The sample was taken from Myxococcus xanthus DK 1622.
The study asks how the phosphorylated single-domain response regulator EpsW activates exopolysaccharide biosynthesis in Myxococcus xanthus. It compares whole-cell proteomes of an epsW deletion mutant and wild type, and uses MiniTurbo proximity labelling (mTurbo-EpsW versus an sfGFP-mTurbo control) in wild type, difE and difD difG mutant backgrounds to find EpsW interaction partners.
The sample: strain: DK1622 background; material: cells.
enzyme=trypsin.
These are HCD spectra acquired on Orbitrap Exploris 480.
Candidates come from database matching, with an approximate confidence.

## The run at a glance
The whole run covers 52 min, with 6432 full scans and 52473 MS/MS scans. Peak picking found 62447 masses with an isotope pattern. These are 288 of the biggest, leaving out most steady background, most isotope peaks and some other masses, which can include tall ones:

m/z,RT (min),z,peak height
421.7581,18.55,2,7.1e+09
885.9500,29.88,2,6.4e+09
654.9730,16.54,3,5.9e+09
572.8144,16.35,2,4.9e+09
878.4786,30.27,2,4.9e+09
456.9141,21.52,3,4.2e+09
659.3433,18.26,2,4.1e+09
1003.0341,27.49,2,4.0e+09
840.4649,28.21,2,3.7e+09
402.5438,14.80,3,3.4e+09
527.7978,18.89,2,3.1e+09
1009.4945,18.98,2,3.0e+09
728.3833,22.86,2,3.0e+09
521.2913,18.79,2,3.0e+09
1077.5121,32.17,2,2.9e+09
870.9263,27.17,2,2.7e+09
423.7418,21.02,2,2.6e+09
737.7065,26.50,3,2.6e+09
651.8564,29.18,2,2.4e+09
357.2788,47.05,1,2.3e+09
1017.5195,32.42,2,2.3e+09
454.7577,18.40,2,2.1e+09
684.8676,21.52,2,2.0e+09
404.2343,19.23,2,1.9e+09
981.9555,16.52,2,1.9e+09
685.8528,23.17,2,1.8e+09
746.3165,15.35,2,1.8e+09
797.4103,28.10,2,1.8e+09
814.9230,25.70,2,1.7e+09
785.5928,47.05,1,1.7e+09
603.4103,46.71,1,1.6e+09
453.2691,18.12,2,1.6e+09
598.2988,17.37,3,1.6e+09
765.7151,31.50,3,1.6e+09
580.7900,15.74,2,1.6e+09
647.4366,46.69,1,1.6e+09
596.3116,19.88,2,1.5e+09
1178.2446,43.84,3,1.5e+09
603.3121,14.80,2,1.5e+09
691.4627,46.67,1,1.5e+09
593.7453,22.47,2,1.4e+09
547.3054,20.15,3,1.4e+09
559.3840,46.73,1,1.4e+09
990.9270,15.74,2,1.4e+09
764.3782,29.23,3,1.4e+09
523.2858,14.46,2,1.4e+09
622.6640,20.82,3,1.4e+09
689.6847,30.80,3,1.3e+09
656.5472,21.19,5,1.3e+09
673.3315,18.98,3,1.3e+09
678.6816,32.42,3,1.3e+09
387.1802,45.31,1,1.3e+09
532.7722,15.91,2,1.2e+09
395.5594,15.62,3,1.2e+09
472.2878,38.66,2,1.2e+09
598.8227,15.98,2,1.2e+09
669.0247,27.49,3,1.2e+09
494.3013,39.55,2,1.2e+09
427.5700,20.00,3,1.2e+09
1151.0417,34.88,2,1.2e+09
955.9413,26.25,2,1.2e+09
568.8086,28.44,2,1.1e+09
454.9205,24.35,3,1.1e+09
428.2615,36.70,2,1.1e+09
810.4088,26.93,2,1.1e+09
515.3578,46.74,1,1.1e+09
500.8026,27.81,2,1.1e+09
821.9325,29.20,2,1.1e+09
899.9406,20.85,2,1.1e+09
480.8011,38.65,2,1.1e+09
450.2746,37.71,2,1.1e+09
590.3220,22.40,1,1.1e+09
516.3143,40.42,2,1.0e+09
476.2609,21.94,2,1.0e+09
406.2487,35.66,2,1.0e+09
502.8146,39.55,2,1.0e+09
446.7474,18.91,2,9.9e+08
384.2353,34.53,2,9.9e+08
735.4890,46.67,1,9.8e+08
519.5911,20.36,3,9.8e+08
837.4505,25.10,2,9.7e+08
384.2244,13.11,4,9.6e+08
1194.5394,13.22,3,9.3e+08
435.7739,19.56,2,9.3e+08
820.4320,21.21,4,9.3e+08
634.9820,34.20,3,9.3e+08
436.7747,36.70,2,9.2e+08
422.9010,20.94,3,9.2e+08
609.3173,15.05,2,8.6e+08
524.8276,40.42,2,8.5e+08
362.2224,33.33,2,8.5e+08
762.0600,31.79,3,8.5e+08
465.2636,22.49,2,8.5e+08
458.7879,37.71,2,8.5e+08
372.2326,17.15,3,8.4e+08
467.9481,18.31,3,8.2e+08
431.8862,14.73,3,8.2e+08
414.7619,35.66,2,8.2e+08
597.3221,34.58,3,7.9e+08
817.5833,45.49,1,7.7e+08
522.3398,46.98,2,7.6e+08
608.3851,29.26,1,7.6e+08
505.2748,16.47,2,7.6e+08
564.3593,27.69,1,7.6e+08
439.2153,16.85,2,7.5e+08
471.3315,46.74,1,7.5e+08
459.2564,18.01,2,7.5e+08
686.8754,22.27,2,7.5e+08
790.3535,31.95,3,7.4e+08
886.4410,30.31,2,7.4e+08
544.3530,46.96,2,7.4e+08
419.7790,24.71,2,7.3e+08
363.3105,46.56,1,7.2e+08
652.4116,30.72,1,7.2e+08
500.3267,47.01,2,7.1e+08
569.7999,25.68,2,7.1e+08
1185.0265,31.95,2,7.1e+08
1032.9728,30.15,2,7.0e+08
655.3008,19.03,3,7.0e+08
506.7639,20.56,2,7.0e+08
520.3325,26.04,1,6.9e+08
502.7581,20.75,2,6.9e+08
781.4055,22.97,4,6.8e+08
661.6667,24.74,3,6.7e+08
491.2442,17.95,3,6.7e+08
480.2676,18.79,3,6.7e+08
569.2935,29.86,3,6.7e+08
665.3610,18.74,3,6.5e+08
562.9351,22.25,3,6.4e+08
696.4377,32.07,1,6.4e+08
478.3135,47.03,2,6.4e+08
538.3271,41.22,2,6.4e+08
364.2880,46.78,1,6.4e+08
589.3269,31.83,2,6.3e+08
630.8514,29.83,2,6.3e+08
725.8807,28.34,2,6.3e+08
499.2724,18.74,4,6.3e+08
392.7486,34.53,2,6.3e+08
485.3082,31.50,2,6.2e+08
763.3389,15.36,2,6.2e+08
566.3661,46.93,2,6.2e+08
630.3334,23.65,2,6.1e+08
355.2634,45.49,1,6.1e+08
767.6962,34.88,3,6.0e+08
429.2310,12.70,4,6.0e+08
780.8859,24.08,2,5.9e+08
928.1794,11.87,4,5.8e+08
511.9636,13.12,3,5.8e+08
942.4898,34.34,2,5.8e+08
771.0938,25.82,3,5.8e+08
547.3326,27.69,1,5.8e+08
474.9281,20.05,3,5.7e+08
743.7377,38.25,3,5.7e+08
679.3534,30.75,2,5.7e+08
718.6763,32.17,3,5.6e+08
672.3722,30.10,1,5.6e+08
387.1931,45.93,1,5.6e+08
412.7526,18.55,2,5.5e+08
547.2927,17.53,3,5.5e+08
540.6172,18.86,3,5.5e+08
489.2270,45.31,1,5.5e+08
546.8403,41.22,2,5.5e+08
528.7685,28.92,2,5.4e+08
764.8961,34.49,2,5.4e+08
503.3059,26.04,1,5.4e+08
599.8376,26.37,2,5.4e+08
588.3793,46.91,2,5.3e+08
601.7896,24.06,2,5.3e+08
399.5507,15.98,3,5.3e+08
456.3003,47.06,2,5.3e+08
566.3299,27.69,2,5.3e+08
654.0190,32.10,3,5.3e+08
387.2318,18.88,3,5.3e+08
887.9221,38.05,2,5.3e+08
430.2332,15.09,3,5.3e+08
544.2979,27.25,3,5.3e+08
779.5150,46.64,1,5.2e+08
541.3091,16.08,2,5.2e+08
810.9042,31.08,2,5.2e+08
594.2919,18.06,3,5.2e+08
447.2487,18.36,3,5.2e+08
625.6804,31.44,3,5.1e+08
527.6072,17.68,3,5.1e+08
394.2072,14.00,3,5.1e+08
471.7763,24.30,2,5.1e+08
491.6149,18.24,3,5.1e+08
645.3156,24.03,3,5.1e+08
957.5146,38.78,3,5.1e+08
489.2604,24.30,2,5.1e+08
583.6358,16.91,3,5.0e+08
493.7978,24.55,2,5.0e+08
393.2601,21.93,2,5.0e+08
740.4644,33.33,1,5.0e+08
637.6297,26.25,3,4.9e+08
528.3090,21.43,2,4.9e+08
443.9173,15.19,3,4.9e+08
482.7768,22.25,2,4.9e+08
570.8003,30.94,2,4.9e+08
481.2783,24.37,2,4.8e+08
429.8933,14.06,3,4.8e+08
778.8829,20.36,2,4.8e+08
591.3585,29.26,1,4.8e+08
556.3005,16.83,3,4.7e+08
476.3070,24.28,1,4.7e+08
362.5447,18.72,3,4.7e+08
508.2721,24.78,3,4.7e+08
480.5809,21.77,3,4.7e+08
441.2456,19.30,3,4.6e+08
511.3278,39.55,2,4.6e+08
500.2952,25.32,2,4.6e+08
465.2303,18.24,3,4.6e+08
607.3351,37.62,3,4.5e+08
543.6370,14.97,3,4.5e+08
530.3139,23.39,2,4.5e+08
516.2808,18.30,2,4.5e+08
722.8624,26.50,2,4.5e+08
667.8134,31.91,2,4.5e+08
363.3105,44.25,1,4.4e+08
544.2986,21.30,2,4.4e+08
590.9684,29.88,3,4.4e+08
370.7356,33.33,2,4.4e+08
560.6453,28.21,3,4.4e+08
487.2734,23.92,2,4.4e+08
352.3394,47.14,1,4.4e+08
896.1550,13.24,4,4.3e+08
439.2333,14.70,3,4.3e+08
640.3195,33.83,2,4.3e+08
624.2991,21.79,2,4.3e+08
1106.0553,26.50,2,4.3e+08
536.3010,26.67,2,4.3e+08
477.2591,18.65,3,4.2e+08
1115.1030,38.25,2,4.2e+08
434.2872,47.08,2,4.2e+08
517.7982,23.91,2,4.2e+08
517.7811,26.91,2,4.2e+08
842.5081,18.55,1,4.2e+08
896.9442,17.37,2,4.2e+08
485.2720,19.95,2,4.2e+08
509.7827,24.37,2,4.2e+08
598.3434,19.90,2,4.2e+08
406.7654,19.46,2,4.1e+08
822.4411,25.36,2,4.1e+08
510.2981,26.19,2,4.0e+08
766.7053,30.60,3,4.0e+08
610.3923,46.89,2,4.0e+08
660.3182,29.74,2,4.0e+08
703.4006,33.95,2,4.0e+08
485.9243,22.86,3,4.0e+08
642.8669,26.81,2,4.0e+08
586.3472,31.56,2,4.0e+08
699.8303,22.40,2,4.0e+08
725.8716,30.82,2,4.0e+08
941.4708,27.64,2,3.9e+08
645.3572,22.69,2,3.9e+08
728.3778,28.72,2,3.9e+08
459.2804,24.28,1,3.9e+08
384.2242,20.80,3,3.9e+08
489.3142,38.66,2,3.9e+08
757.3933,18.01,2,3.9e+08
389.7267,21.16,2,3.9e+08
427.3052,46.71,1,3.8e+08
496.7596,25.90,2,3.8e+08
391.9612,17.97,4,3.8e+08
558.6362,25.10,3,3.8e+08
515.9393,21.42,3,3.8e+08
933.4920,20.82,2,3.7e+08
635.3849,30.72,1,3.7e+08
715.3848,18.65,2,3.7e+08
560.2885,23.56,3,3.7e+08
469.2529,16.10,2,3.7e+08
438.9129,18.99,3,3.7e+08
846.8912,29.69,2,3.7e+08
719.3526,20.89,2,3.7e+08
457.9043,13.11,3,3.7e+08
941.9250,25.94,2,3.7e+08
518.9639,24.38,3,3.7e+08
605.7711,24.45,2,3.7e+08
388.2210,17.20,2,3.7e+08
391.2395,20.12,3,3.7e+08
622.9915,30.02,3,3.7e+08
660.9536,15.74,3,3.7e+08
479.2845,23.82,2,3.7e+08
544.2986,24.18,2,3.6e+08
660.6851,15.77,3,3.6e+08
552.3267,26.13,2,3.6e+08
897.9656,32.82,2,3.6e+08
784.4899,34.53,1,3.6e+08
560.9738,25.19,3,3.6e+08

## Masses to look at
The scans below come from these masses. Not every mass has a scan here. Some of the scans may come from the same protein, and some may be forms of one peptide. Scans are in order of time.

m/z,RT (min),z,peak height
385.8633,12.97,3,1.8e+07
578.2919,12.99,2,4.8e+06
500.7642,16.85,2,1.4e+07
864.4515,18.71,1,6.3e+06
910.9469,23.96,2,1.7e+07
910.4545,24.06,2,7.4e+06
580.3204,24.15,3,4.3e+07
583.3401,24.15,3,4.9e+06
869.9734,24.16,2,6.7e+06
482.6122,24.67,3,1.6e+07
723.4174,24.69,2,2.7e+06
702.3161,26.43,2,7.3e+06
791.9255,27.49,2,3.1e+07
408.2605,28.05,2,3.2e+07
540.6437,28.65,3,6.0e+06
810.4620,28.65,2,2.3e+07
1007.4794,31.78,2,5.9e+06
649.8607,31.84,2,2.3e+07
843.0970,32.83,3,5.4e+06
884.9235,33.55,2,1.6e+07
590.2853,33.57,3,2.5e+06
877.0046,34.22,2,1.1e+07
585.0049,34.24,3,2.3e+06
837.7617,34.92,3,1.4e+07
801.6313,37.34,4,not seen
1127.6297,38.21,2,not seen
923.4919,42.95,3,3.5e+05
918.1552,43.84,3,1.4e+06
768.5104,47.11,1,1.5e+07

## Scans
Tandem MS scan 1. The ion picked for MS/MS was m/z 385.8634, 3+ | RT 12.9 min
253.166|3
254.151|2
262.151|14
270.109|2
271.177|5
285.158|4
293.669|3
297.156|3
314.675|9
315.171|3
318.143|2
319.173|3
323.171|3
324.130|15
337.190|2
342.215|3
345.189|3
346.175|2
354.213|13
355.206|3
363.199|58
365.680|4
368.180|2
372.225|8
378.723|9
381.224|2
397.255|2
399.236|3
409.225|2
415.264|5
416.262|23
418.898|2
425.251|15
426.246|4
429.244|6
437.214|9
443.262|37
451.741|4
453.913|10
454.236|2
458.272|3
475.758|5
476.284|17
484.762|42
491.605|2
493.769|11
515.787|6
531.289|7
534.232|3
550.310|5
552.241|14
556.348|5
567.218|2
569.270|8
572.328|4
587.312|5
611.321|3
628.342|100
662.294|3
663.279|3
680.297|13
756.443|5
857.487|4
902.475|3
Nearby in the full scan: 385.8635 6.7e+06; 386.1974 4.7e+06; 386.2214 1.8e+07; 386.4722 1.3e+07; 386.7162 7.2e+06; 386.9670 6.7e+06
Sequences that fit:
- GHEIDQLTSR, near certain
Source protein: Non-ribosomal peptide synthetase (MXAN_4296, Q1D4F2)
Matched peaks:
363.199: y3+
476.284: y4+
324.130: b3+
552.241: b5+
262.151: y2+
680.297: b6+
437.214: b4+
587.312: y5-NH3+
293.669: y5-H2O++
458.272: y4-H2O+
534.232: b5-H2O+
662.294: b6-H2O+
345.189: y3-H2O+
663.279: b6-NH3+
346.175: y3-NH3+
Probably co-isolated: KAATALETKPDGLAR/4 at m/z 386.22, with b3+ 271.177, b4+ 372.225, y4+ 416.262, b5+ 443.262, y5+ 531.289, b6+ 556.348, y6+ 628.342, y8+ 857.487

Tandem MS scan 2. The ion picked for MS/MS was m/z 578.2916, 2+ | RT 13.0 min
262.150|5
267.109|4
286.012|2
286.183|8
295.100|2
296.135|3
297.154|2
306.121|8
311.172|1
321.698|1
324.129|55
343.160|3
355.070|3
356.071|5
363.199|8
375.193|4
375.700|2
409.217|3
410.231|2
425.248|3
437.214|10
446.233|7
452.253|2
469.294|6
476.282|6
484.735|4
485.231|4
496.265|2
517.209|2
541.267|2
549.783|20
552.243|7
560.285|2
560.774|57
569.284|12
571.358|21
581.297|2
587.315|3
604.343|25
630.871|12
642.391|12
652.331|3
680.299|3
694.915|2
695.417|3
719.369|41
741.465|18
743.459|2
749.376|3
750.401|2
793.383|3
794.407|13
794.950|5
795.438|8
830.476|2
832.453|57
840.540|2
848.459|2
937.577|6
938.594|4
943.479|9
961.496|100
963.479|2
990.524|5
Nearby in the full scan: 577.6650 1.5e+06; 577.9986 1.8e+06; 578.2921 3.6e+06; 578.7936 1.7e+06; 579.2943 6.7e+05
The same neutral mass as scan 1, at another charge and at about the same time. The peaks in common include scan 1's b3+, b4+, b5+, b6+, y2+, y3+ and y4+.
Sequences that fit:
- GHEIDQLTSR, near certain
Source protein: Non-ribosomal peptide synthetase (MXAN_4296, Q1D4F2)
Matched peaks:
961.496: y8+
832.453: y7+
324.129: b3+
719.369: y6+
604.343: y5+
549.783: y9++
569.284: precursor-H2O++
437.214: b4+
943.479: y8-H2O+
306.121: b3-H2O+
363.199: y3+
552.243: b5+
476.282: y4+
262.150: y2+
267.109: internal-HE
296.135: a3+
793.383: b7+
409.217: a4+
587.315: y5-NH3+
680.299: b6+
541.267: y9-NH3++
Probably co-isolated: AAAEKPPEPVVAPAAGKK/3 at m/z 577.66, with b4+ 343.160, y6+ 571.358, y7+ 642.391, y8+ 741.465, b8+ 794.407, b10+ 990.524

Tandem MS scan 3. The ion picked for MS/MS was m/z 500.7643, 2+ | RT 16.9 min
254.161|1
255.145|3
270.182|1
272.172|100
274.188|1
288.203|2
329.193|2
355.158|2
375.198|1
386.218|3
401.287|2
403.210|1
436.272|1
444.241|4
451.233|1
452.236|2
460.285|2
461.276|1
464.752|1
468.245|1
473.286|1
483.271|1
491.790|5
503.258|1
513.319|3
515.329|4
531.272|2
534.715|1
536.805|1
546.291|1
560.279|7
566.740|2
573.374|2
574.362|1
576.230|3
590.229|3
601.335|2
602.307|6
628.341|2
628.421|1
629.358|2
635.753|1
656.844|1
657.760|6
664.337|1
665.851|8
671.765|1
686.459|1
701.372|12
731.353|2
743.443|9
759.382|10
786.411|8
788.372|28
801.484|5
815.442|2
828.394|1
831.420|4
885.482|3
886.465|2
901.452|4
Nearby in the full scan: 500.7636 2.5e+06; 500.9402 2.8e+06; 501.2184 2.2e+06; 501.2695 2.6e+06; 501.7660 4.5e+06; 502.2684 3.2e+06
Sequences that fit:
- VLGEAQMPR, near certain
Source protein: Non-ribosomal peptide synthetase (MXAN_4296, Q1D4F2)
Matched peaks:
272.172: y2+
788.372: y7+
602.307: y5+
901.452: y8+
255.145: y2-NH3+
531.272: y4+
731.353: y6+
270.182: b3+
254.161: y2-H2O+
451.233: y8++
403.210: y3+
Probably co-isolated: AKDLILTAR/2 at m/z 500.81, with y4+ 460.285, y5+ 573.374, y6+ 686.459, y7+ 801.484

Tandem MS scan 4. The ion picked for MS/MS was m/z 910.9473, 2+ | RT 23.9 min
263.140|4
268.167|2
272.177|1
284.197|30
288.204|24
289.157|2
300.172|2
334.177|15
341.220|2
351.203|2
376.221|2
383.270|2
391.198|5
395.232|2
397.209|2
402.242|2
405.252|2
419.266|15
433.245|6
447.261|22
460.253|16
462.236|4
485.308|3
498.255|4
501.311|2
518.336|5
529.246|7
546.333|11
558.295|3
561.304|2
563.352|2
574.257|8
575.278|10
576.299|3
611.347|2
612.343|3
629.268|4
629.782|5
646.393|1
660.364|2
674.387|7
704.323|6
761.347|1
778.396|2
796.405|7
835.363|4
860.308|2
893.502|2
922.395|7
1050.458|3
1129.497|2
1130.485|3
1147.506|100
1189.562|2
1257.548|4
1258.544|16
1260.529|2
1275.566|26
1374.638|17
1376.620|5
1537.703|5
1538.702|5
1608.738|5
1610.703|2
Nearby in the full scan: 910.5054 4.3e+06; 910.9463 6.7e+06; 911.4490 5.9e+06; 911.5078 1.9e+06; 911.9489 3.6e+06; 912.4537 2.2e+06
Sequences that fit:
- LVAYVQPQSMEN[+0.9840]GDLR, near certain
Source protein: Non-ribosomal peptide synthetase (MXAN_4296, Q1D4F2)
Matched peaks:
1147.506: y10+
284.197: b3+
1275.566: y11+
288.204: y2+
447.261: b4+
1374.638: y12+
1258.544: y11-NH3+
460.253: y4+
334.177: internal-VAY
419.266: a4+
546.333: b5+
575.278: y5+
574.257: y10++
674.387: b6+
922.395: y8+
704.323: y6+
433.245: internal-VAYV
391.198: internal-YVQ
1608.738: y14+
518.336: a5+
1538.702: y13+ M+1
1537.703: y13+
1257.548: y11-H2O+
835.363: y7+
263.140: internal-YV
462.236: internal-AYVQ
1050.458: y9+
1130.485: y10-NH3+
1129.497: y10-H2O+
646.393: a6+

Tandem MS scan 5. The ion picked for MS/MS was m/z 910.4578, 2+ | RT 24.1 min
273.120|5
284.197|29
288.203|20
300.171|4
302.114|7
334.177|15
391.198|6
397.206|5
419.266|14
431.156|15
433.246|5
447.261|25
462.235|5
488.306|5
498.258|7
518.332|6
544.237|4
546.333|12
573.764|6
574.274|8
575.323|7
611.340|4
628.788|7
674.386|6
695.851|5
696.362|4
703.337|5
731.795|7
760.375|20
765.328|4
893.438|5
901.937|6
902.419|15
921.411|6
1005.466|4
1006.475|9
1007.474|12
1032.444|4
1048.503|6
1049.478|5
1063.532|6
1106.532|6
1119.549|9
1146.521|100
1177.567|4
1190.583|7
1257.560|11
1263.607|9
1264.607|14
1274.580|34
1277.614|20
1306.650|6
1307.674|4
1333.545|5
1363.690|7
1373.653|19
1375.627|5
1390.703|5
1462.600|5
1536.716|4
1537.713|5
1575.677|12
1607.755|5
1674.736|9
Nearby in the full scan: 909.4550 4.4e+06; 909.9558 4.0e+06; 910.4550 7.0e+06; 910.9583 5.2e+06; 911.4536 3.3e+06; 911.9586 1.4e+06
Relative to scan 4, this peptide measures about 0.98 Da lighter. The peaks in common include that scan's b3+, b4+, b5+, b6+ and y2+. Moved by the same mass, divided by the ion's charge: scan 4's y6+ to 703.337, y8+ to 921.411, y9+ to 1049.478, y10+ to 1146.521, y10++ to 573.764.
Sequences that fit:
- LVAYVQPQSMENGDLR, near certain
Source protein: Non-ribosomal peptide synthetase (MXAN_4296, Q1D4F2)
Matched peaks:
1146.521: y10+
1274.580: y11+
284.197: b3+
447.261: b4+
288.203: y2+
1373.653: y12+
334.177: internal-VAY
419.266: a4+
546.333: b5+
1257.560: y11-NH3+
628.788: y11-H2O++
674.386: b6+
391.198: internal-YVQ
573.764: y10++
921.411: y8+
518.332: a5+
901.937: precursor-NH3++
1607.755: y14+
433.246: internal-VAYV
1537.713: y13+ M+1
1049.478: y9+
703.337: y6+
462.235: internal-AYVQ
1536.716: y13+
1032.444: y9-NH3+

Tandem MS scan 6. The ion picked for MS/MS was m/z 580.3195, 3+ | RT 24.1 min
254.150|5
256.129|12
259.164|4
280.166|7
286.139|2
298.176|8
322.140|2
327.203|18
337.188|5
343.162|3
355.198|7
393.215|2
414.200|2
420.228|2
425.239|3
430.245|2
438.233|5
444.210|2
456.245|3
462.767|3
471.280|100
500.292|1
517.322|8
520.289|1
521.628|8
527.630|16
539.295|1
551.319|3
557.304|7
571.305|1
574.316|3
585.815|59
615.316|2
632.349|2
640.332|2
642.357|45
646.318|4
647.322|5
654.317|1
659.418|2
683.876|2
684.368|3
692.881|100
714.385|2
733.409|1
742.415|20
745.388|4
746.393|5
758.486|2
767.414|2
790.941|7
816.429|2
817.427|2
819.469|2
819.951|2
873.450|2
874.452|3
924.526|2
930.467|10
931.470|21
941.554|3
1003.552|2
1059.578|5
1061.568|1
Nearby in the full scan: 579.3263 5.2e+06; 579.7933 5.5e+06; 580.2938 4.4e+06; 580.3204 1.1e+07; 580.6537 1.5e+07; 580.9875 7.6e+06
Sequences that fit:
- TGPVTIGGDPLVDSVRR, near certain
Source protein: Non-ribosomal peptide synthetase (MXAN_4296, Q1D4F2)
Matched peaks:
692.881: y13++
471.280: y8++
585.815: y11++
642.357: y12++
742.415: y14++
327.203: a4+
527.630: y15+++
256.129: b3+
517.322: y4+
298.176: internal-PVT
790.941: y15++
557.304: y10++
355.198: b4+
280.166: internal-PVT-H2O
438.233: b5-H2O+
254.150: internal-GPV
337.188: b4-H2O+
259.164: y4++
574.316: precursor-H2O+++
343.162: internal-IGGD
941.554: y8+
462.767: y8-NH3++
551.319: b6-H2O+
425.239: internal-DPLV
456.245: b5+
684.368: y13-NH3++
683.876: y13-H2O++
632.349: y5+
924.526: y8-NH3+
714.385: y6-NH3+
615.316: y5-NH3+
500.292: y4-NH3+
733.409: y14-H2O++

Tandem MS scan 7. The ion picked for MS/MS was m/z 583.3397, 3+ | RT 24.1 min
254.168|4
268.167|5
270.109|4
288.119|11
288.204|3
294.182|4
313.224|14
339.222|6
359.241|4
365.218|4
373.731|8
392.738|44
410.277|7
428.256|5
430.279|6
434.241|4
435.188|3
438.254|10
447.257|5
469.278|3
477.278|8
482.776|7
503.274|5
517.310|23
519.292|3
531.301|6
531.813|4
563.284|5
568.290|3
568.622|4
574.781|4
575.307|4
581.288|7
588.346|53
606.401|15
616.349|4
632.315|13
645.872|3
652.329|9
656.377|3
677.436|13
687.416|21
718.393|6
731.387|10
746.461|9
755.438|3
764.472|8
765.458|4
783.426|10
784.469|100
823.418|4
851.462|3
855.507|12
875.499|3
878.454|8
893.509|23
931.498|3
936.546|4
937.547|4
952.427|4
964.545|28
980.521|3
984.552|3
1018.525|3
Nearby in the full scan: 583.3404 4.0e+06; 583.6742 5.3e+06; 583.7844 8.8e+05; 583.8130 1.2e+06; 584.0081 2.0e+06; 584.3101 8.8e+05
Sequences that fit:
- KALPPVASEAPVASALAR, near certain
Source protein: Non-ribosomal peptide synthetase (MXAN_4296, Q1D4F2)
Matched peaks:
784.469: y8+
588.346: y6+
392.738: y8++
964.545: b10+
517.310: y5+
893.509: b9+
687.416: y7+
606.401: b6+
313.224: b3+
677.436: b7+
855.507: y9+
288.119: internal-ASE
438.254: b9-H2O++
746.461: b8-H2O+
764.472: b8+
373.731: b8-H2O++
410.277: b4+
482.776: b10++
430.279: y4+
718.393: y15++
339.222: b7++
531.301: b11++
268.167: internal-PVA
428.256: y9++
447.257: b9++
254.168: b5++
270.109: internal-ASE-H2O
365.218: internal-PPVA
359.241: y3+
294.182: internal-PPV
984.552: y10+
875.499: b9-H2O+

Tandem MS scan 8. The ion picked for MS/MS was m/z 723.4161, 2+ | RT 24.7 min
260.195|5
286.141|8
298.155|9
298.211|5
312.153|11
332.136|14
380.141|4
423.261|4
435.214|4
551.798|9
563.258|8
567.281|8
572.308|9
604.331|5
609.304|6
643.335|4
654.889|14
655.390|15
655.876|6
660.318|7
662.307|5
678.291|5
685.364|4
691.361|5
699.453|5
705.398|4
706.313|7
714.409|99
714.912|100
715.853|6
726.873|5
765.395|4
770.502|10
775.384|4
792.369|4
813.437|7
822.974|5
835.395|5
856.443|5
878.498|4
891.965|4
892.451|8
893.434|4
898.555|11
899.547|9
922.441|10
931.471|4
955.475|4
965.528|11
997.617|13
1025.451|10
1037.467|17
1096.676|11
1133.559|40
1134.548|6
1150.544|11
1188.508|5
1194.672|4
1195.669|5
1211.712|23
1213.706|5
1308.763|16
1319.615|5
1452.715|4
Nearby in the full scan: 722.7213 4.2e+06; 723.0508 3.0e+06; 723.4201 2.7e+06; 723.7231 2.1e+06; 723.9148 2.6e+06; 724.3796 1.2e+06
Sequences that fit:
- HPDVVQAAVLLQR, near certain
Source protein: Non-ribosomal peptide synthetase (MXAN_4296, Q1D4F2)
Matched peaks:
714.912: precursor-NH3++
714.409: precursor-H2O++
1211.712: y11+
1308.763: y12+
655.390: y12++ M+1
654.889: y12++
332.136: b3-H2O+
997.617: y9+
1096.676: y10+
312.153: internal-PDV
898.555: y8+
770.502: y7+
699.453: y6+
1195.669: y11-NH3+ M+1
1194.672: y11-NH3+

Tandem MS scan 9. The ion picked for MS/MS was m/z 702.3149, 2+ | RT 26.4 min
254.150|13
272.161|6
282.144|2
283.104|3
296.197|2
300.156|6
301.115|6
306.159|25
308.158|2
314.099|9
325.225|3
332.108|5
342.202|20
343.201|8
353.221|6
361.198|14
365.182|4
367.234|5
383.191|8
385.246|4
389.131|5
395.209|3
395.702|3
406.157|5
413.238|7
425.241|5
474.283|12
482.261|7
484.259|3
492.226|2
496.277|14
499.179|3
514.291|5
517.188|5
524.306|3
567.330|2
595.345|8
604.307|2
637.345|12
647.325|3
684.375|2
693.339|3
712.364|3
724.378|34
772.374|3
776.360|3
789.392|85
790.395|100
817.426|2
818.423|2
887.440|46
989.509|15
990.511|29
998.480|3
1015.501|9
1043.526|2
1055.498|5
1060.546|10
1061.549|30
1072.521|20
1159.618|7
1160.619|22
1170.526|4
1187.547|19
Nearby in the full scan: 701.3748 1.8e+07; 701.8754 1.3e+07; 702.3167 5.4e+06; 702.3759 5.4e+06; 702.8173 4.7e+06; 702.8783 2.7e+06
Sequences that fit:
- DTDGQYSYLWR, near certain
Source protein: Non-ribosomal peptide synthetase (MXAN_4296, Q1D4F2)
Matched peaks:
887.440: y6+
724.378: y5+
1072.521: y8+
1187.547: y9+
361.198: y2+
637.345: y4+
474.283: y3+
1015.501: y7+
314.099: b3-H2O+
301.115: internal-DGQ
389.131: b4+
332.108: b3+
517.188: b5+
1055.498: y8-NH3+
1170.526: y9-NH3+
998.480: y7-NH3+
499.179: b5-H2O+
Probably co-isolated: IEVATVPTVADMR/2 at m/z 701.38, with y2+ 306.159, b3+ 342.202, b4+ 413.238, y4+ 492.226, b5+ 514.291, y7+ 789.392, y9+ 989.509, y10+ 1060.546, y11+ 1159.618

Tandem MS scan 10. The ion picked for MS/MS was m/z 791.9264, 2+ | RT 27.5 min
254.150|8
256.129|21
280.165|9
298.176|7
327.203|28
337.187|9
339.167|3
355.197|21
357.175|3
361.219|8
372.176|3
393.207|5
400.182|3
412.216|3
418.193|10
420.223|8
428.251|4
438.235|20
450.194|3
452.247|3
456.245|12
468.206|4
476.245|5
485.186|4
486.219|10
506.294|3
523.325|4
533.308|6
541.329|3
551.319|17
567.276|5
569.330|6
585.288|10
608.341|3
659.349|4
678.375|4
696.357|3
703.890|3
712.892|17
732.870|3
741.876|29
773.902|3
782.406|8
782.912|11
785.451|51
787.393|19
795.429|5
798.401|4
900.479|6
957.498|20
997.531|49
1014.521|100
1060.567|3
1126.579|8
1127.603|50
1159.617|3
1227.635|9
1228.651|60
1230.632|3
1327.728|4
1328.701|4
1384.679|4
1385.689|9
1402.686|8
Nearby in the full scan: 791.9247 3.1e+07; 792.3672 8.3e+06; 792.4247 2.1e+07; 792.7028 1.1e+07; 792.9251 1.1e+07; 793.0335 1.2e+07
Against scan 6, the neutral mass is about 156.10 Da lighter. Recurring here: that scan's b3+, b4+ and b5+. Shifted by that mass, divided by the ion's charge: that scan's y4+ to 361.219 (y3+ here), y5+ to 476.245 (y4+ here), y8+ to 785.451 (y7+ here), y15++ to 712.892 (y14++ here).
Sequences that fit:
- TGPVTIGGDPLVDSVR, near certain
Source protein: Non-ribosomal peptide synthetase (MXAN_4296, Q1D4F2)
Matched peaks:
1014.521: y10+
1228.651: y12+
785.451: y7+
1127.603: y11+
327.203: a4+
355.197: b4+
256.129: b3+
438.235: b5-H2O+
957.498: y9+
551.319: b6-H2O+
712.892: y14++
456.245: b5+
782.912: precursor-H2O++
337.187: b4-H2O+
280.165: internal-PVT-H2O
361.219: y3+
254.150: internal-GPV
298.176: internal-PVT
569.330: b6+
900.479: y8+
476.245: y4+
1327.728: y13+
798.401: b9+
428.251: a5+
608.341: b7-H2O+
703.890: y14-H2O++
Probably co-isolated: ELEVQEIRFEEPEEEAPASGS/3 at m/z 792.37, with b3+ 372.176, y5+ 418.193, b8+ 997.531, b11+ 1402.686

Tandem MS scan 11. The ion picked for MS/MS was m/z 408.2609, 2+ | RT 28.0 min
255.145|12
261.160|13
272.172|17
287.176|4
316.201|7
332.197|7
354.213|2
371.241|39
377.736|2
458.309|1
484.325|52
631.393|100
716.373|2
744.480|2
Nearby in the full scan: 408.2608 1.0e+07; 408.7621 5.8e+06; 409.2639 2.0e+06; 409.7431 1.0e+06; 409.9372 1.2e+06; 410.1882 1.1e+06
Sequences that fit:
- ALFLVPR, near certain
Source protein: Non-ribosomal peptide synthetase (MXAN_4296, Q1D4F2)
Matched peaks:
631.393: y5+
484.325: y4+
371.241: y3+
272.172: y2+
261.160: internal-LF
255.145: y2-NH3+
316.201: y5++
332.197: b3+
354.213: y3-NH3+
744.480: y6+

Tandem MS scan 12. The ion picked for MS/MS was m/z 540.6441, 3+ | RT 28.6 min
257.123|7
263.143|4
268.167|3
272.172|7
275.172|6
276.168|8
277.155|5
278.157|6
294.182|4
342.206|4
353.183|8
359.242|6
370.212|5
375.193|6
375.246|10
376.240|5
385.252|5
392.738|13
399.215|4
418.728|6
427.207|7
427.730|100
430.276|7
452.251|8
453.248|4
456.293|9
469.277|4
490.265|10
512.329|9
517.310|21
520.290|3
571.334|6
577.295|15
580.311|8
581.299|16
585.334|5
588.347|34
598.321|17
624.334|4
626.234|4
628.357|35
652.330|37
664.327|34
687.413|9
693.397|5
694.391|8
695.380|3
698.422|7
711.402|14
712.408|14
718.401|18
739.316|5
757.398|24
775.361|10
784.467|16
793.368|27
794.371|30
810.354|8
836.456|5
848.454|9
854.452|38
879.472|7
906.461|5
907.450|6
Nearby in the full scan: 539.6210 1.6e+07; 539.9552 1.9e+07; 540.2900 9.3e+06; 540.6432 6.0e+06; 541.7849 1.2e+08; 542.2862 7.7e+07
Compared with scan 7, this peptide measures about 128.09 Da lighter. Shared peaks include that scan's y3+, y4+, y5+, y6+, y7+, y8+, y8++ and y15++. Shifted by that mass: scan 7's b10+ to 836.456 (b9+ here).
Sequences that fit:
- ALPPVASEAPVASALAR, very likely
Source protein: Non-ribosomal peptide synthetase (MXAN_4296, Q1D4F2)
Matched peaks:
588.347: y6+
517.310: y5+
718.401: y15++
784.467: y8+
392.738: y8++
687.413: y7+
430.276: y4+
359.242: y3+
836.456: b9+
Probably co-isolated: AHADAC[+57.0215]LALLEPALR/3 at m/z 540.95, with y4+ 456.293, y5+ 585.334, b6+ 626.234, y6+ 698.422, b7+ 739.316, b8+ 810.354

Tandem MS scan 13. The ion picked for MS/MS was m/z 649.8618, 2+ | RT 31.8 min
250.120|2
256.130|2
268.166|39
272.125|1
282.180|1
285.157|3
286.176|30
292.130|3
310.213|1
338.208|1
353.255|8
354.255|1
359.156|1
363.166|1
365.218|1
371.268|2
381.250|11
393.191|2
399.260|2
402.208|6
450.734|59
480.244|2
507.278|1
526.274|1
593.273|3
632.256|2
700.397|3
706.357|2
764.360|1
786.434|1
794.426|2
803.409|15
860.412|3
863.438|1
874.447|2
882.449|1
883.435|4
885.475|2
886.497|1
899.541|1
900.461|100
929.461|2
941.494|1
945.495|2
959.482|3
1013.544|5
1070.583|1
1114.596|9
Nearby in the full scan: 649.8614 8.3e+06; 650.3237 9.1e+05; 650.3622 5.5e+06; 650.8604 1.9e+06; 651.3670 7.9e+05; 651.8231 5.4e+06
Sequences that fit:
- ALTLPPIAEMSR, near certain
Source protein: Non-ribosomal peptide synthetase (MXAN_4296, Q1D4F2)
Matched peaks:
900.461: y8+
450.734: y8++
268.166: b3-H2O+
286.176: b3+
803.409: y7+
381.250: b4-H2O+
1114.596: y10+
402.208: y7++
1013.544: y9+
883.435: y8-NH3+
593.273: y5+
371.268: a4+
393.191: y3+
706.357: y6+
399.260: b4+
882.449: y8-H2O+
507.278: y9++
282.180: internal-PIA

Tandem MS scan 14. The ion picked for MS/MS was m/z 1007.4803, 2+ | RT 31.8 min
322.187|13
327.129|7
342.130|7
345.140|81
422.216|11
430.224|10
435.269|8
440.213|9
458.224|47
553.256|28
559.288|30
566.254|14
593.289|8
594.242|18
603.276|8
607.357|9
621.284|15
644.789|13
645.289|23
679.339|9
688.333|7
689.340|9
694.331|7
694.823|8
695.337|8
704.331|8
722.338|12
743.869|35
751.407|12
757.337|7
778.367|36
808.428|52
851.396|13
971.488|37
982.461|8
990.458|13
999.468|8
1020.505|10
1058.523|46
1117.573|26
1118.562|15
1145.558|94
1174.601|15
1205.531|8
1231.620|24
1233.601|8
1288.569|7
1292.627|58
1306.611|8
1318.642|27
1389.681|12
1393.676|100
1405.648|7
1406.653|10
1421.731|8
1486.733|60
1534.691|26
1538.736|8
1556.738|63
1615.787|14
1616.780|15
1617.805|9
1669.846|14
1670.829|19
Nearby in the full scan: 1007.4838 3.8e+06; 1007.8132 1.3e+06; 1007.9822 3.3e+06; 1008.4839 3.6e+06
Sequences that fit:
- SEQLYTFSSYGGSATLFR, near certain
Source protein: Non-ribosomal peptide synthetase (MXAN_4296, Q1D4F2)
Matched peaks:
1393.676: y13+
1145.558: y11+
345.140: b3+
1556.738: y14+
1292.627: y12+
808.428: y8+
458.224: b4+
1058.523: y10+
971.488: y9+
621.284: b5+
851.396: b7-H2O+
322.187: y2+
722.338: b6+
751.407: y7+
440.213: b4-H2O+
607.357: y5+
603.276: b5-H2O+
593.289: a5+
704.331: b6-H2O+
1538.736: y14-H2O+
435.269: y3+
327.129: b3-H2O+
688.333: y13-H2O++

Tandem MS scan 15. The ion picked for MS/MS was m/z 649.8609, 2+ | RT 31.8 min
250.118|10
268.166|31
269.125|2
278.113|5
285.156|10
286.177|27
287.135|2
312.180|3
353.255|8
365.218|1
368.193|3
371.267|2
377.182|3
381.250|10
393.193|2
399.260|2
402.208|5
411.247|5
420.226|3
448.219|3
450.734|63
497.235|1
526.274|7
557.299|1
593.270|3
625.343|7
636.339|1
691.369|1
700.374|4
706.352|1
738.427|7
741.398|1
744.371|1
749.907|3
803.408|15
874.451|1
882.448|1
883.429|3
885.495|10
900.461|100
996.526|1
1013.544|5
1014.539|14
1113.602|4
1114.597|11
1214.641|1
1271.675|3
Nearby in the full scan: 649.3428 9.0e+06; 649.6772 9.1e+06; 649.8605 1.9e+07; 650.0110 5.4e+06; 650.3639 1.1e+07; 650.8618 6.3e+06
Same precursor as scan 13 and at about the same time. The peaks in common include scan 13's y5+, y6+, y7+, y7++, y8+, y8++, y9+ and y10+.
Sequences that fit:
- ALTLPPIAEMSR, near certain
Source protein: Non-ribosomal peptide synthetase (MXAN_4296, Q1D4F2)
Matched peaks:
900.461: y8+
450.734: y8++
268.166: b3-H2O+
286.177: b3+
803.408: y7+
1114.597: y10+
381.250: b4-H2O+
1013.544: y9+
402.208: y7++
593.270: y5+
883.429: y8-NH3+
371.267: a4+
399.260: b4+
393.193: y3+
882.448: y8-H2O+
996.526: y9-NH3+
706.352: y6+

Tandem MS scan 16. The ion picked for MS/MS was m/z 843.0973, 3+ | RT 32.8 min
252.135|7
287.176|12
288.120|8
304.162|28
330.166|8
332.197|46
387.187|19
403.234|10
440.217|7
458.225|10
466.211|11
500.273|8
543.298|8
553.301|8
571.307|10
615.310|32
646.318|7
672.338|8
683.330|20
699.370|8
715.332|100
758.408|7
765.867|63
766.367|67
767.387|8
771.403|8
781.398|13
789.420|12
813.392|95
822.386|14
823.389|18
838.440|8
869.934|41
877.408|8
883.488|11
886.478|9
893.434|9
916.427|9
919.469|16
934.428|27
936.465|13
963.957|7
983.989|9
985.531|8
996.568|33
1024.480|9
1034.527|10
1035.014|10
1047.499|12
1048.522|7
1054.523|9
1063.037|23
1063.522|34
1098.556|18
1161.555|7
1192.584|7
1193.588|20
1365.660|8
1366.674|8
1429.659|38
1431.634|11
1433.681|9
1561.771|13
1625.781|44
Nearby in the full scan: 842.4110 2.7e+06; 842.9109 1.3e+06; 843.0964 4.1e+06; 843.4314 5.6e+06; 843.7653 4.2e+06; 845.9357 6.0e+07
Sequences that fit:
- FALAGTEVIPVPGNHMTLIM[+15.9949]DER, very likely
- FALAGTEVIPVPGNHM[+15.9949]TLIMDER, long shot
Source protein: Non-ribosomal peptide synthetase (MXAN_4296, Q1D4F2)
Matched peaks for the leading candidate:
715.332: y12++
813.392: y14++
332.197: b3+
1625.781: y14+
869.934: y15++
1429.659: y12+
615.310: y5-CH4SO+
304.162: y2+
683.330: y12-CH4SO++
387.187: internal-GTEV
919.469: y16++
781.398: y14-CH4SO++
1561.771: y14-CH4SO+
789.420: b8+
403.234: b4+
1024.480: y8+
983.989: y17++
893.434: y7+
1054.523: y19-NH3++
1366.674: y12-CH4SO+ M+1
288.120: internal-GTE
330.166: internal-TEV
543.298: b6-H2O+
672.338: b7-H2O+
771.403: b8-H2O+
1365.660: y12-CH4SO+

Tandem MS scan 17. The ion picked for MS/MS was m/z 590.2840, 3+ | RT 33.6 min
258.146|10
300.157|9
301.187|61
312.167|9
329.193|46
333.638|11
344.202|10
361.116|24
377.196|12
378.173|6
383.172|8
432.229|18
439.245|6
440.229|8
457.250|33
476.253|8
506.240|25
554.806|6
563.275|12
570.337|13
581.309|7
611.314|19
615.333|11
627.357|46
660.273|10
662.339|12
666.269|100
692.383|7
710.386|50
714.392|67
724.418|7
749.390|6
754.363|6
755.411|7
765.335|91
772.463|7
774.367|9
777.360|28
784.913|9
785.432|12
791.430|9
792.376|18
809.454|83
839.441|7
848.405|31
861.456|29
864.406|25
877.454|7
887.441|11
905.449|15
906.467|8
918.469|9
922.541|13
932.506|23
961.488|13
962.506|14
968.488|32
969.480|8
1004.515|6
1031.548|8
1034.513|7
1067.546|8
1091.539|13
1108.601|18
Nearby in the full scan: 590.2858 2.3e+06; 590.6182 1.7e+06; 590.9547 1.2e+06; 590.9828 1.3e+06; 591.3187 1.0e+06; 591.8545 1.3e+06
Sequences that fit:
- IAGWSYGGLVVC[+57.0215]EMAR, very likely
Source protein: Non-ribosomal peptide synthetase (MXAN_4296, Q1D4F2)
Matched peaks:
666.269: y5+
765.335: y6+
864.406: y7+
506.240: y4+
792.376: b8+
905.449: b9+
1091.539: y10+
377.196: y3+
333.638: y5++
887.441: b9-H2O+
383.172: y6++
877.454: a9+
1034.513: y9+
1004.515: b10+
Probably co-isolated: NDMLGEFTFSGIQPGR/3 at m/z 590.28, with y3+ 329.193, b3+ 361.116, y4+ 457.250, y5+ 570.337, y6+ 627.357, y7+ 714.392, y8+ 861.456, y9+ 962.506

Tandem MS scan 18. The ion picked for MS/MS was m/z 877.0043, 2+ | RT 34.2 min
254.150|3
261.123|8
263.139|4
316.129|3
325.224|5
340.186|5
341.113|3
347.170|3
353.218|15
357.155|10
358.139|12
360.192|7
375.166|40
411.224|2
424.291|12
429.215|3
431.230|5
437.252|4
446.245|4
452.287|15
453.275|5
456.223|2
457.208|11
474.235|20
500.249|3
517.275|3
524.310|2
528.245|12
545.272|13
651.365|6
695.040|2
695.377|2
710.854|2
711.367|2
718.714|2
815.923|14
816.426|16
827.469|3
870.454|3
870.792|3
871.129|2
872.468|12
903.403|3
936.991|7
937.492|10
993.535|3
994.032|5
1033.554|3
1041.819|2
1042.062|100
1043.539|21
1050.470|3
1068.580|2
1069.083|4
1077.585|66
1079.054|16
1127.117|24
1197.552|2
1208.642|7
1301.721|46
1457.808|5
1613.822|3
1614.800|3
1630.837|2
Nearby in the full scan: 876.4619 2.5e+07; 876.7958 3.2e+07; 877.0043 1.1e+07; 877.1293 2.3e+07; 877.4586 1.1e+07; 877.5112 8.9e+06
Sequences that fit:
- VPVGVPGELYIGGVGLAR, long shot
Source protein: Non-ribosomal peptide synthetase (MXAN_4296, Q1D4F2), if the peptide is right
Matched peaks:
1301.721: y13+
353.218: b4+
452.287: b5+
424.291: a5+
651.365: y13++
325.224: a4+
1457.808: y15+
993.535: b10-H2O+
827.469: y17++

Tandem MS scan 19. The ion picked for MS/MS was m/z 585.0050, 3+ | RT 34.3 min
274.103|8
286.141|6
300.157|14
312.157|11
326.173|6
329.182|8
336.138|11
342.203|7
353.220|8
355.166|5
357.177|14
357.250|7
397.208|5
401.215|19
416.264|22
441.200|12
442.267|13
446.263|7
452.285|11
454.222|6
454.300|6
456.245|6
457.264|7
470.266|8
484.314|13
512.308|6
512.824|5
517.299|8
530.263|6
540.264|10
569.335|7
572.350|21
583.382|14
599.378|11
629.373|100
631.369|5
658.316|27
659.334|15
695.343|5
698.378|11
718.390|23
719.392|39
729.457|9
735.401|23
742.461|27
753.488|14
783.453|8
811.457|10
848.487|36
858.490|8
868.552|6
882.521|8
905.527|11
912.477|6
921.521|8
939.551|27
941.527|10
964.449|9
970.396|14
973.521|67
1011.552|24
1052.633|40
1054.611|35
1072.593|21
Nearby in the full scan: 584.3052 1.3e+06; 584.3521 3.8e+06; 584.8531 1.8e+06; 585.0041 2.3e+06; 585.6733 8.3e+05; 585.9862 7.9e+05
Sequences that fit:
- VPVGVPGELYIGGVGLAR, very likely
Source protein: Non-ribosomal peptide synthetase (MXAN_4296, Q1D4F2)
Matched peaks:
629.373: y7+
848.487: b9+
742.461: y8+
1011.552: b10+
735.401: b8+
416.264: y4+
572.350: y6+
300.157: internal-GEL
452.285: b5+
905.527: y9+
353.220: b4+
397.208: internal-PGEL

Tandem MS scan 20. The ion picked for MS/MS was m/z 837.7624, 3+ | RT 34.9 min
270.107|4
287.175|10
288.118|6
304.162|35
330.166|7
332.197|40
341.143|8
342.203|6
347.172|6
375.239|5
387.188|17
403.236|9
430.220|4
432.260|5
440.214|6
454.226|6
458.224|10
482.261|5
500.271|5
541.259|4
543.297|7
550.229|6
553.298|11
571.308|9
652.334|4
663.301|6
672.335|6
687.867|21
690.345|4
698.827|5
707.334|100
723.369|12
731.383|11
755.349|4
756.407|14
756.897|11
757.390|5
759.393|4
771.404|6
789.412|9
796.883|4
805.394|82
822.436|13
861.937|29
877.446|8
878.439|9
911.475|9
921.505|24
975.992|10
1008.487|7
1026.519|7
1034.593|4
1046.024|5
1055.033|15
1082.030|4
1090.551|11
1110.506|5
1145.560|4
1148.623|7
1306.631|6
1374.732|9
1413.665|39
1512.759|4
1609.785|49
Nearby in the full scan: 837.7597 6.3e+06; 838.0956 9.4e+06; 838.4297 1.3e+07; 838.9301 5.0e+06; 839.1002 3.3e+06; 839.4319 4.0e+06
Compared with scan 16, the neutral mass is about 16.00 Da lighter. Recurring here: scan 16's b3+, b4+, b8+ and y2+. Shifted by that mass, divided by the ion's charge: scan 16's y7+ to 877.446, y8+ to 1008.487, y12+ to 1413.665, y12++ to 707.334, y14+ to 1609.785.
Sequences that fit:
- FALAGTEVIPVPGNHMTLIMDER, near certain
Source protein: Non-ribosomal peptide synthetase (MXAN_4296, Q1D4F2)
Matched peaks:
707.334: y12++
805.394: y14++
1609.785: y14+
332.197: b3+
1413.665: y12+
304.162: y2+
861.937: y15++
387.188: internal-GTEV
1055.033: y19++
1090.551: y20++
975.992: y17++
403.236: b4+
911.475: y16++
789.412: b8+
877.446: y7+
543.297: b6-H2O+
330.166: internal-TEV
1008.487: y8+
1026.519: y18++
672.335: b7-H2O+
771.404: b8-H2O+
288.118: internal-GTE
342.203: internal-EVI
550.229: y4+
698.827: y12-NH3++
1046.024: y19-H2O++
375.239: a4+
690.345: b7+
1082.030: y20-NH3++
796.883: y14-NH3++
270.107: internal-GTE-H2O
430.220: y7-H2O++

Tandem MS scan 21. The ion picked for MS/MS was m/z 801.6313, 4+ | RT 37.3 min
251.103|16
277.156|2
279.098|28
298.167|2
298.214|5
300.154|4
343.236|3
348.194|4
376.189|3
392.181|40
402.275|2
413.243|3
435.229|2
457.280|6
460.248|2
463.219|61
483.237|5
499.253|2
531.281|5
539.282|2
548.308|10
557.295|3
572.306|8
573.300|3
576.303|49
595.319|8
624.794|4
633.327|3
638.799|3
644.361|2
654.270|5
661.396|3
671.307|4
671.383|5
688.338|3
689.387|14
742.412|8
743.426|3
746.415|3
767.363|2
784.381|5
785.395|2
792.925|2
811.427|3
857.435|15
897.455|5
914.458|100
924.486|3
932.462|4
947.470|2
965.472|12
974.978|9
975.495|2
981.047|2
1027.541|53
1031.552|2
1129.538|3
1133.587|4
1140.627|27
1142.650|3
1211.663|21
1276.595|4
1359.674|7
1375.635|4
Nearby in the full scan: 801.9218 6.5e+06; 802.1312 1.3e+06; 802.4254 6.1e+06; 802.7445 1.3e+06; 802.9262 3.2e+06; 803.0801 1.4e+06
Sequences that fit:
- VINEYGPTEAAVAC[+57.0215]C[+57.0215]FETLLPDGTPPPER, toss-up
Source protein: Non-ribosomal peptide synthetase (MXAN_4296, Q1D4F2), if the peptide is right
Matched peaks:
965.472: y9+
595.319: y5+
483.237: y9++
298.167: y5++
947.470: y9-H2O+
Probably co-isolated: DYLALIGDAVDNVPK/2 at m/z 801.92, with b2+ 279.098, y3+ 343.236, b3+ 392.181, y4+ 457.280, b4+ 463.219, y5+ 572.306, b5+ 576.303, b6+ 689.387, y7+ 742.412, y8+ 857.435, y9+ 914.458, y10+ 1027.541, y11+ 1140.627, y12+ 1211.663, b13+ 1359.674

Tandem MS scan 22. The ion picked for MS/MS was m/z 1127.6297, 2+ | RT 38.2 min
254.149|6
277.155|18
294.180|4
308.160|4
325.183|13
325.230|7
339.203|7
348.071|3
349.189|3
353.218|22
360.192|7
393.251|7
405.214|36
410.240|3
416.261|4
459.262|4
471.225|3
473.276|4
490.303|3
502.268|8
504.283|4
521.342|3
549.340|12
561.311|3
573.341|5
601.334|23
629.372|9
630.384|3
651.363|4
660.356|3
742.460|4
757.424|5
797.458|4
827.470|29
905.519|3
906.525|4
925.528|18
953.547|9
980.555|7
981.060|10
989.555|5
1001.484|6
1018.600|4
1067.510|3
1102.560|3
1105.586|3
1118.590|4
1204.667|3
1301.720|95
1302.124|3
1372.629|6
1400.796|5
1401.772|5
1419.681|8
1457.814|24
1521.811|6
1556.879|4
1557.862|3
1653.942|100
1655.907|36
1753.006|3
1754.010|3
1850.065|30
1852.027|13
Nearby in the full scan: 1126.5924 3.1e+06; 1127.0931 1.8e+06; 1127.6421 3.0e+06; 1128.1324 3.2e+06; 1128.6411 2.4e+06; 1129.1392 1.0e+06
Compared with scan 19, the neutral mass is about 501.25 Da heavier. The peaks in common include scan 19's y4+, y7+, y8+ and y9+. Moved by the same mass: scan 19's b5+ to 953.547 (b9+ here).
Sequences that fit:
- YLQPVPVGVPGELYIGGVGLAR, near certain
Source protein: Non-ribosomal peptide synthetase (MXAN_4296, Q1D4F2)
Matched peaks:
1653.942: y17+
1301.720: y13+
405.214: b3+
1850.065: y19+
827.470: y17++
1457.814: y15+
601.334: b5+
353.218: internal-VPVG
925.528: y19++
277.155: b2+
549.340: internal-PVPVGV
981.060: y20-NH3++
953.547: b9+
629.372: y7+
502.268: b4+
980.555: y20-H2O++
393.251: internal-PVPV
339.203: internal-LQP
254.149: internal-PVG
573.341: a5+
989.555: y20++
1400.796: y14+
1556.879: y16+
294.180: internal-PVP
651.363: y13++
1018.600: y10+
742.460: y8+
906.525: y9+ M+1
416.261: y4+
797.458: b7+
1754.010: y18+ M+1
905.519: y9+
1753.006: y18+
1204.667: y12+

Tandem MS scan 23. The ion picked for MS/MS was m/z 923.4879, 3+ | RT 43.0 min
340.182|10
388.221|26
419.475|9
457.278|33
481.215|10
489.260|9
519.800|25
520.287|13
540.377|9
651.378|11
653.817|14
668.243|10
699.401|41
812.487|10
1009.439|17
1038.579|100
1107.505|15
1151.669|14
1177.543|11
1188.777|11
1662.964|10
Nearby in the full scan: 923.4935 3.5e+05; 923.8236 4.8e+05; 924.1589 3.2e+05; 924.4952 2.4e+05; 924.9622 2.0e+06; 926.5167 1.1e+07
Sequences that fit:
- EVLPEYM[+15.9949]MPEVIAVLPELPLTPSGK, toss-up
- EVLPEYMM[+15.9949]PEVIAVLPELPLTPSGK, toss-up
Source protein: Non-ribosomal peptide synthetase (MXAN_4296, Q1D4F2)
Matched peaks for the leading candidate:
1038.579: y10+
699.401: y7+
388.221: y4+
519.800: y10++
1009.439: b8+
1151.669: y11+
1662.964: y16+
668.243: internal-PEYM[+15.9949]M
812.487: y8+
489.260: y5+

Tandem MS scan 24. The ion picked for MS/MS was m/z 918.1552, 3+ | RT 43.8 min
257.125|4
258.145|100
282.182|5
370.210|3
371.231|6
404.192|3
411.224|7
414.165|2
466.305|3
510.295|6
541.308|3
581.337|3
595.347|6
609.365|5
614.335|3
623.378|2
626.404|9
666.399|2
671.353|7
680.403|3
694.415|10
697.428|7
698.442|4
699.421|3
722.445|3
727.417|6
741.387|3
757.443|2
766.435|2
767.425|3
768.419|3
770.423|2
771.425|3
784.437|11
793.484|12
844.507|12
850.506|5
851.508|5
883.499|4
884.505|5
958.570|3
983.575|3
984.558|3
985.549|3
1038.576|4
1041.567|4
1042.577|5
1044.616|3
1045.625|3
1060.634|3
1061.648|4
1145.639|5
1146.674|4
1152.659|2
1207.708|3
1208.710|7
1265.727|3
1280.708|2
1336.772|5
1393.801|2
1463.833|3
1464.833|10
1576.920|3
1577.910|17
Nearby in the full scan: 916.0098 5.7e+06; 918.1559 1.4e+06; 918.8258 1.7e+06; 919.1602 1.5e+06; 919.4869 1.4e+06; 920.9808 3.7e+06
Sequences that fit:
- EGTGSPVIGSVSFDGTLTSLFAPLLAGR with an M+3 precursor, likely
Source protein: Non-ribosomal peptide synthetase (MXAN_4296, Q1D4F2), if the peptide is right
Matched peaks:
844.507: y8+
626.404: y6+
697.428: y7+
609.365: y6-NH3+
1045.625: y10+ M+1
1044.616: y10+
680.403: y13++
741.387: b8+
766.435: y15++
414.165: b5-H2O+

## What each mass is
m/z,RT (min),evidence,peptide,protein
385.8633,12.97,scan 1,GHEIDQLTSR,Non-ribosomal peptide synthetase (Q1D4F2)
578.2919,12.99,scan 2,GHEIDQLTSR,Non-ribosomal peptide synthetase (Q1D4F2)
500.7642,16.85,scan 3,VLGEAQMPR,Non-ribosomal peptide synthetase (Q1D4F2)
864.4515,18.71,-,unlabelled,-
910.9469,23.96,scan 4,LVAYVQPQSMEN[+0.9840]GDLR,Non-ribosomal peptide synthetase (Q1D4F2)
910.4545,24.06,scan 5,LVAYVQPQSMENGDLR,Non-ribosomal peptide synthetase (Q1D4F2)
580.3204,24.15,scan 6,TGPVTIGGDPLVDSVRR,Non-ribosomal peptide synthetase (Q1D4F2)
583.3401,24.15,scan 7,KALPPVASEAPVASALAR,Non-ribosomal peptide synthetase (Q1D4F2)
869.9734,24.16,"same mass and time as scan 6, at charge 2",TGPVTIGGDPLVDSVRR,Non-ribosomal peptide synthetase (Q1D4F2)
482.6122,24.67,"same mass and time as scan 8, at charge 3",HPDVVQAAVLLQR,Non-ribosomal peptide synthetase (Q1D4F2)
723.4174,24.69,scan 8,HPDVVQAAVLLQR,Non-ribosomal peptide synthetase (Q1D4F2)
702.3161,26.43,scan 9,DTDGQYSYLWR,Non-ribosomal peptide synthetase (Q1D4F2)
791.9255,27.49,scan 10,TGPVTIGGDPLVDSVR,Non-ribosomal peptide synthetase (Q1D4F2)
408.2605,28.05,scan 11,ALFLVPR,Non-ribosomal peptide synthetase (Q1D4F2)
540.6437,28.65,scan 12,ALPPVASEAPVASALAR,Non-ribosomal peptide synthetase (Q1D4F2)
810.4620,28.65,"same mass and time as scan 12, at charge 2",ALPPVASEAPVASALAR,Non-ribosomal peptide synthetase (Q1D4F2)
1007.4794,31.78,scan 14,SEQLYTFSSYGGSATLFR,Non-ribosomal peptide synthetase (Q1D4F2)
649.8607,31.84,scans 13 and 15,ALTLPPIAEMSR,Non-ribosomal peptide synthetase (Q1D4F2)
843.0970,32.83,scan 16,FALAGTEVIPVPGNHMTLIM[+15.9949]DER (site uncertain),Non-ribosomal peptide synthetase (Q1D4F2)
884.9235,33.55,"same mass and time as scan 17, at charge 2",IAGWSYGGLVVC[+57.0215]EMAR,Non-ribosomal peptide synthetase (Q1D4F2)
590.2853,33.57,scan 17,IAGWSYGGLVVC[+57.0215]EMAR,Non-ribosomal peptide synthetase (Q1D4F2)
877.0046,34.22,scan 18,VPVGVPGELYIGGVGLAR (only a guess),"Non-ribosomal peptide synthetase (Q1D4F2), if the peptide is right"
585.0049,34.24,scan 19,VPVGVPGELYIGGVGLAR,Non-ribosomal peptide synthetase (Q1D4F2)
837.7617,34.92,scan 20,FALAGTEVIPVPGNHMTLIMDER,Non-ribosomal peptide synthetase (Q1D4F2)
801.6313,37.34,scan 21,VINEYGPTEAAVAC[+57.0215]C[+57.0215]FETLLPDGTPPPER (uncertain),"Non-ribosomal peptide synthetase (Q1D4F2), if the peptide is right"
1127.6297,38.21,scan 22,YLQPVPVGVPGELYIGGVGLAR,Non-ribosomal peptide synthetase (Q1D4F2)
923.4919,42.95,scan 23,EVLPEYM[+15.9949]MPEVIAVLPELPLTPSGK (site uncertain),Non-ribosomal peptide synthetase (Q1D4F2)
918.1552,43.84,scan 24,EGTGSPVIGSVSFDGTLTSLFAPLLAGR with an M+3 precursor (uncertain),"Non-ribosomal peptide synthetase (Q1D4F2), if the peptide is right"
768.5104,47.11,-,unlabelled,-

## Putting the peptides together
- Scans 1, 2, 3, 4, 5, 6, 7, 8, 9, 10, 11, 12, 13, 14, 15, 16, 17, 19, 20, 22 and 23: 17 peptides of Non-ribosomal peptide synthetase (MXAN_4296, Q1D4F2). These scans cover residues 742-758, 864-885, 956-968, 976-991, 1000-1024, 1028-1045, 1214-1229, 1271-1279, 1306-1316, 1334-1391 and 1407-1418 of its 1435 residues. Scans 18, 21 and 24 may belong here too.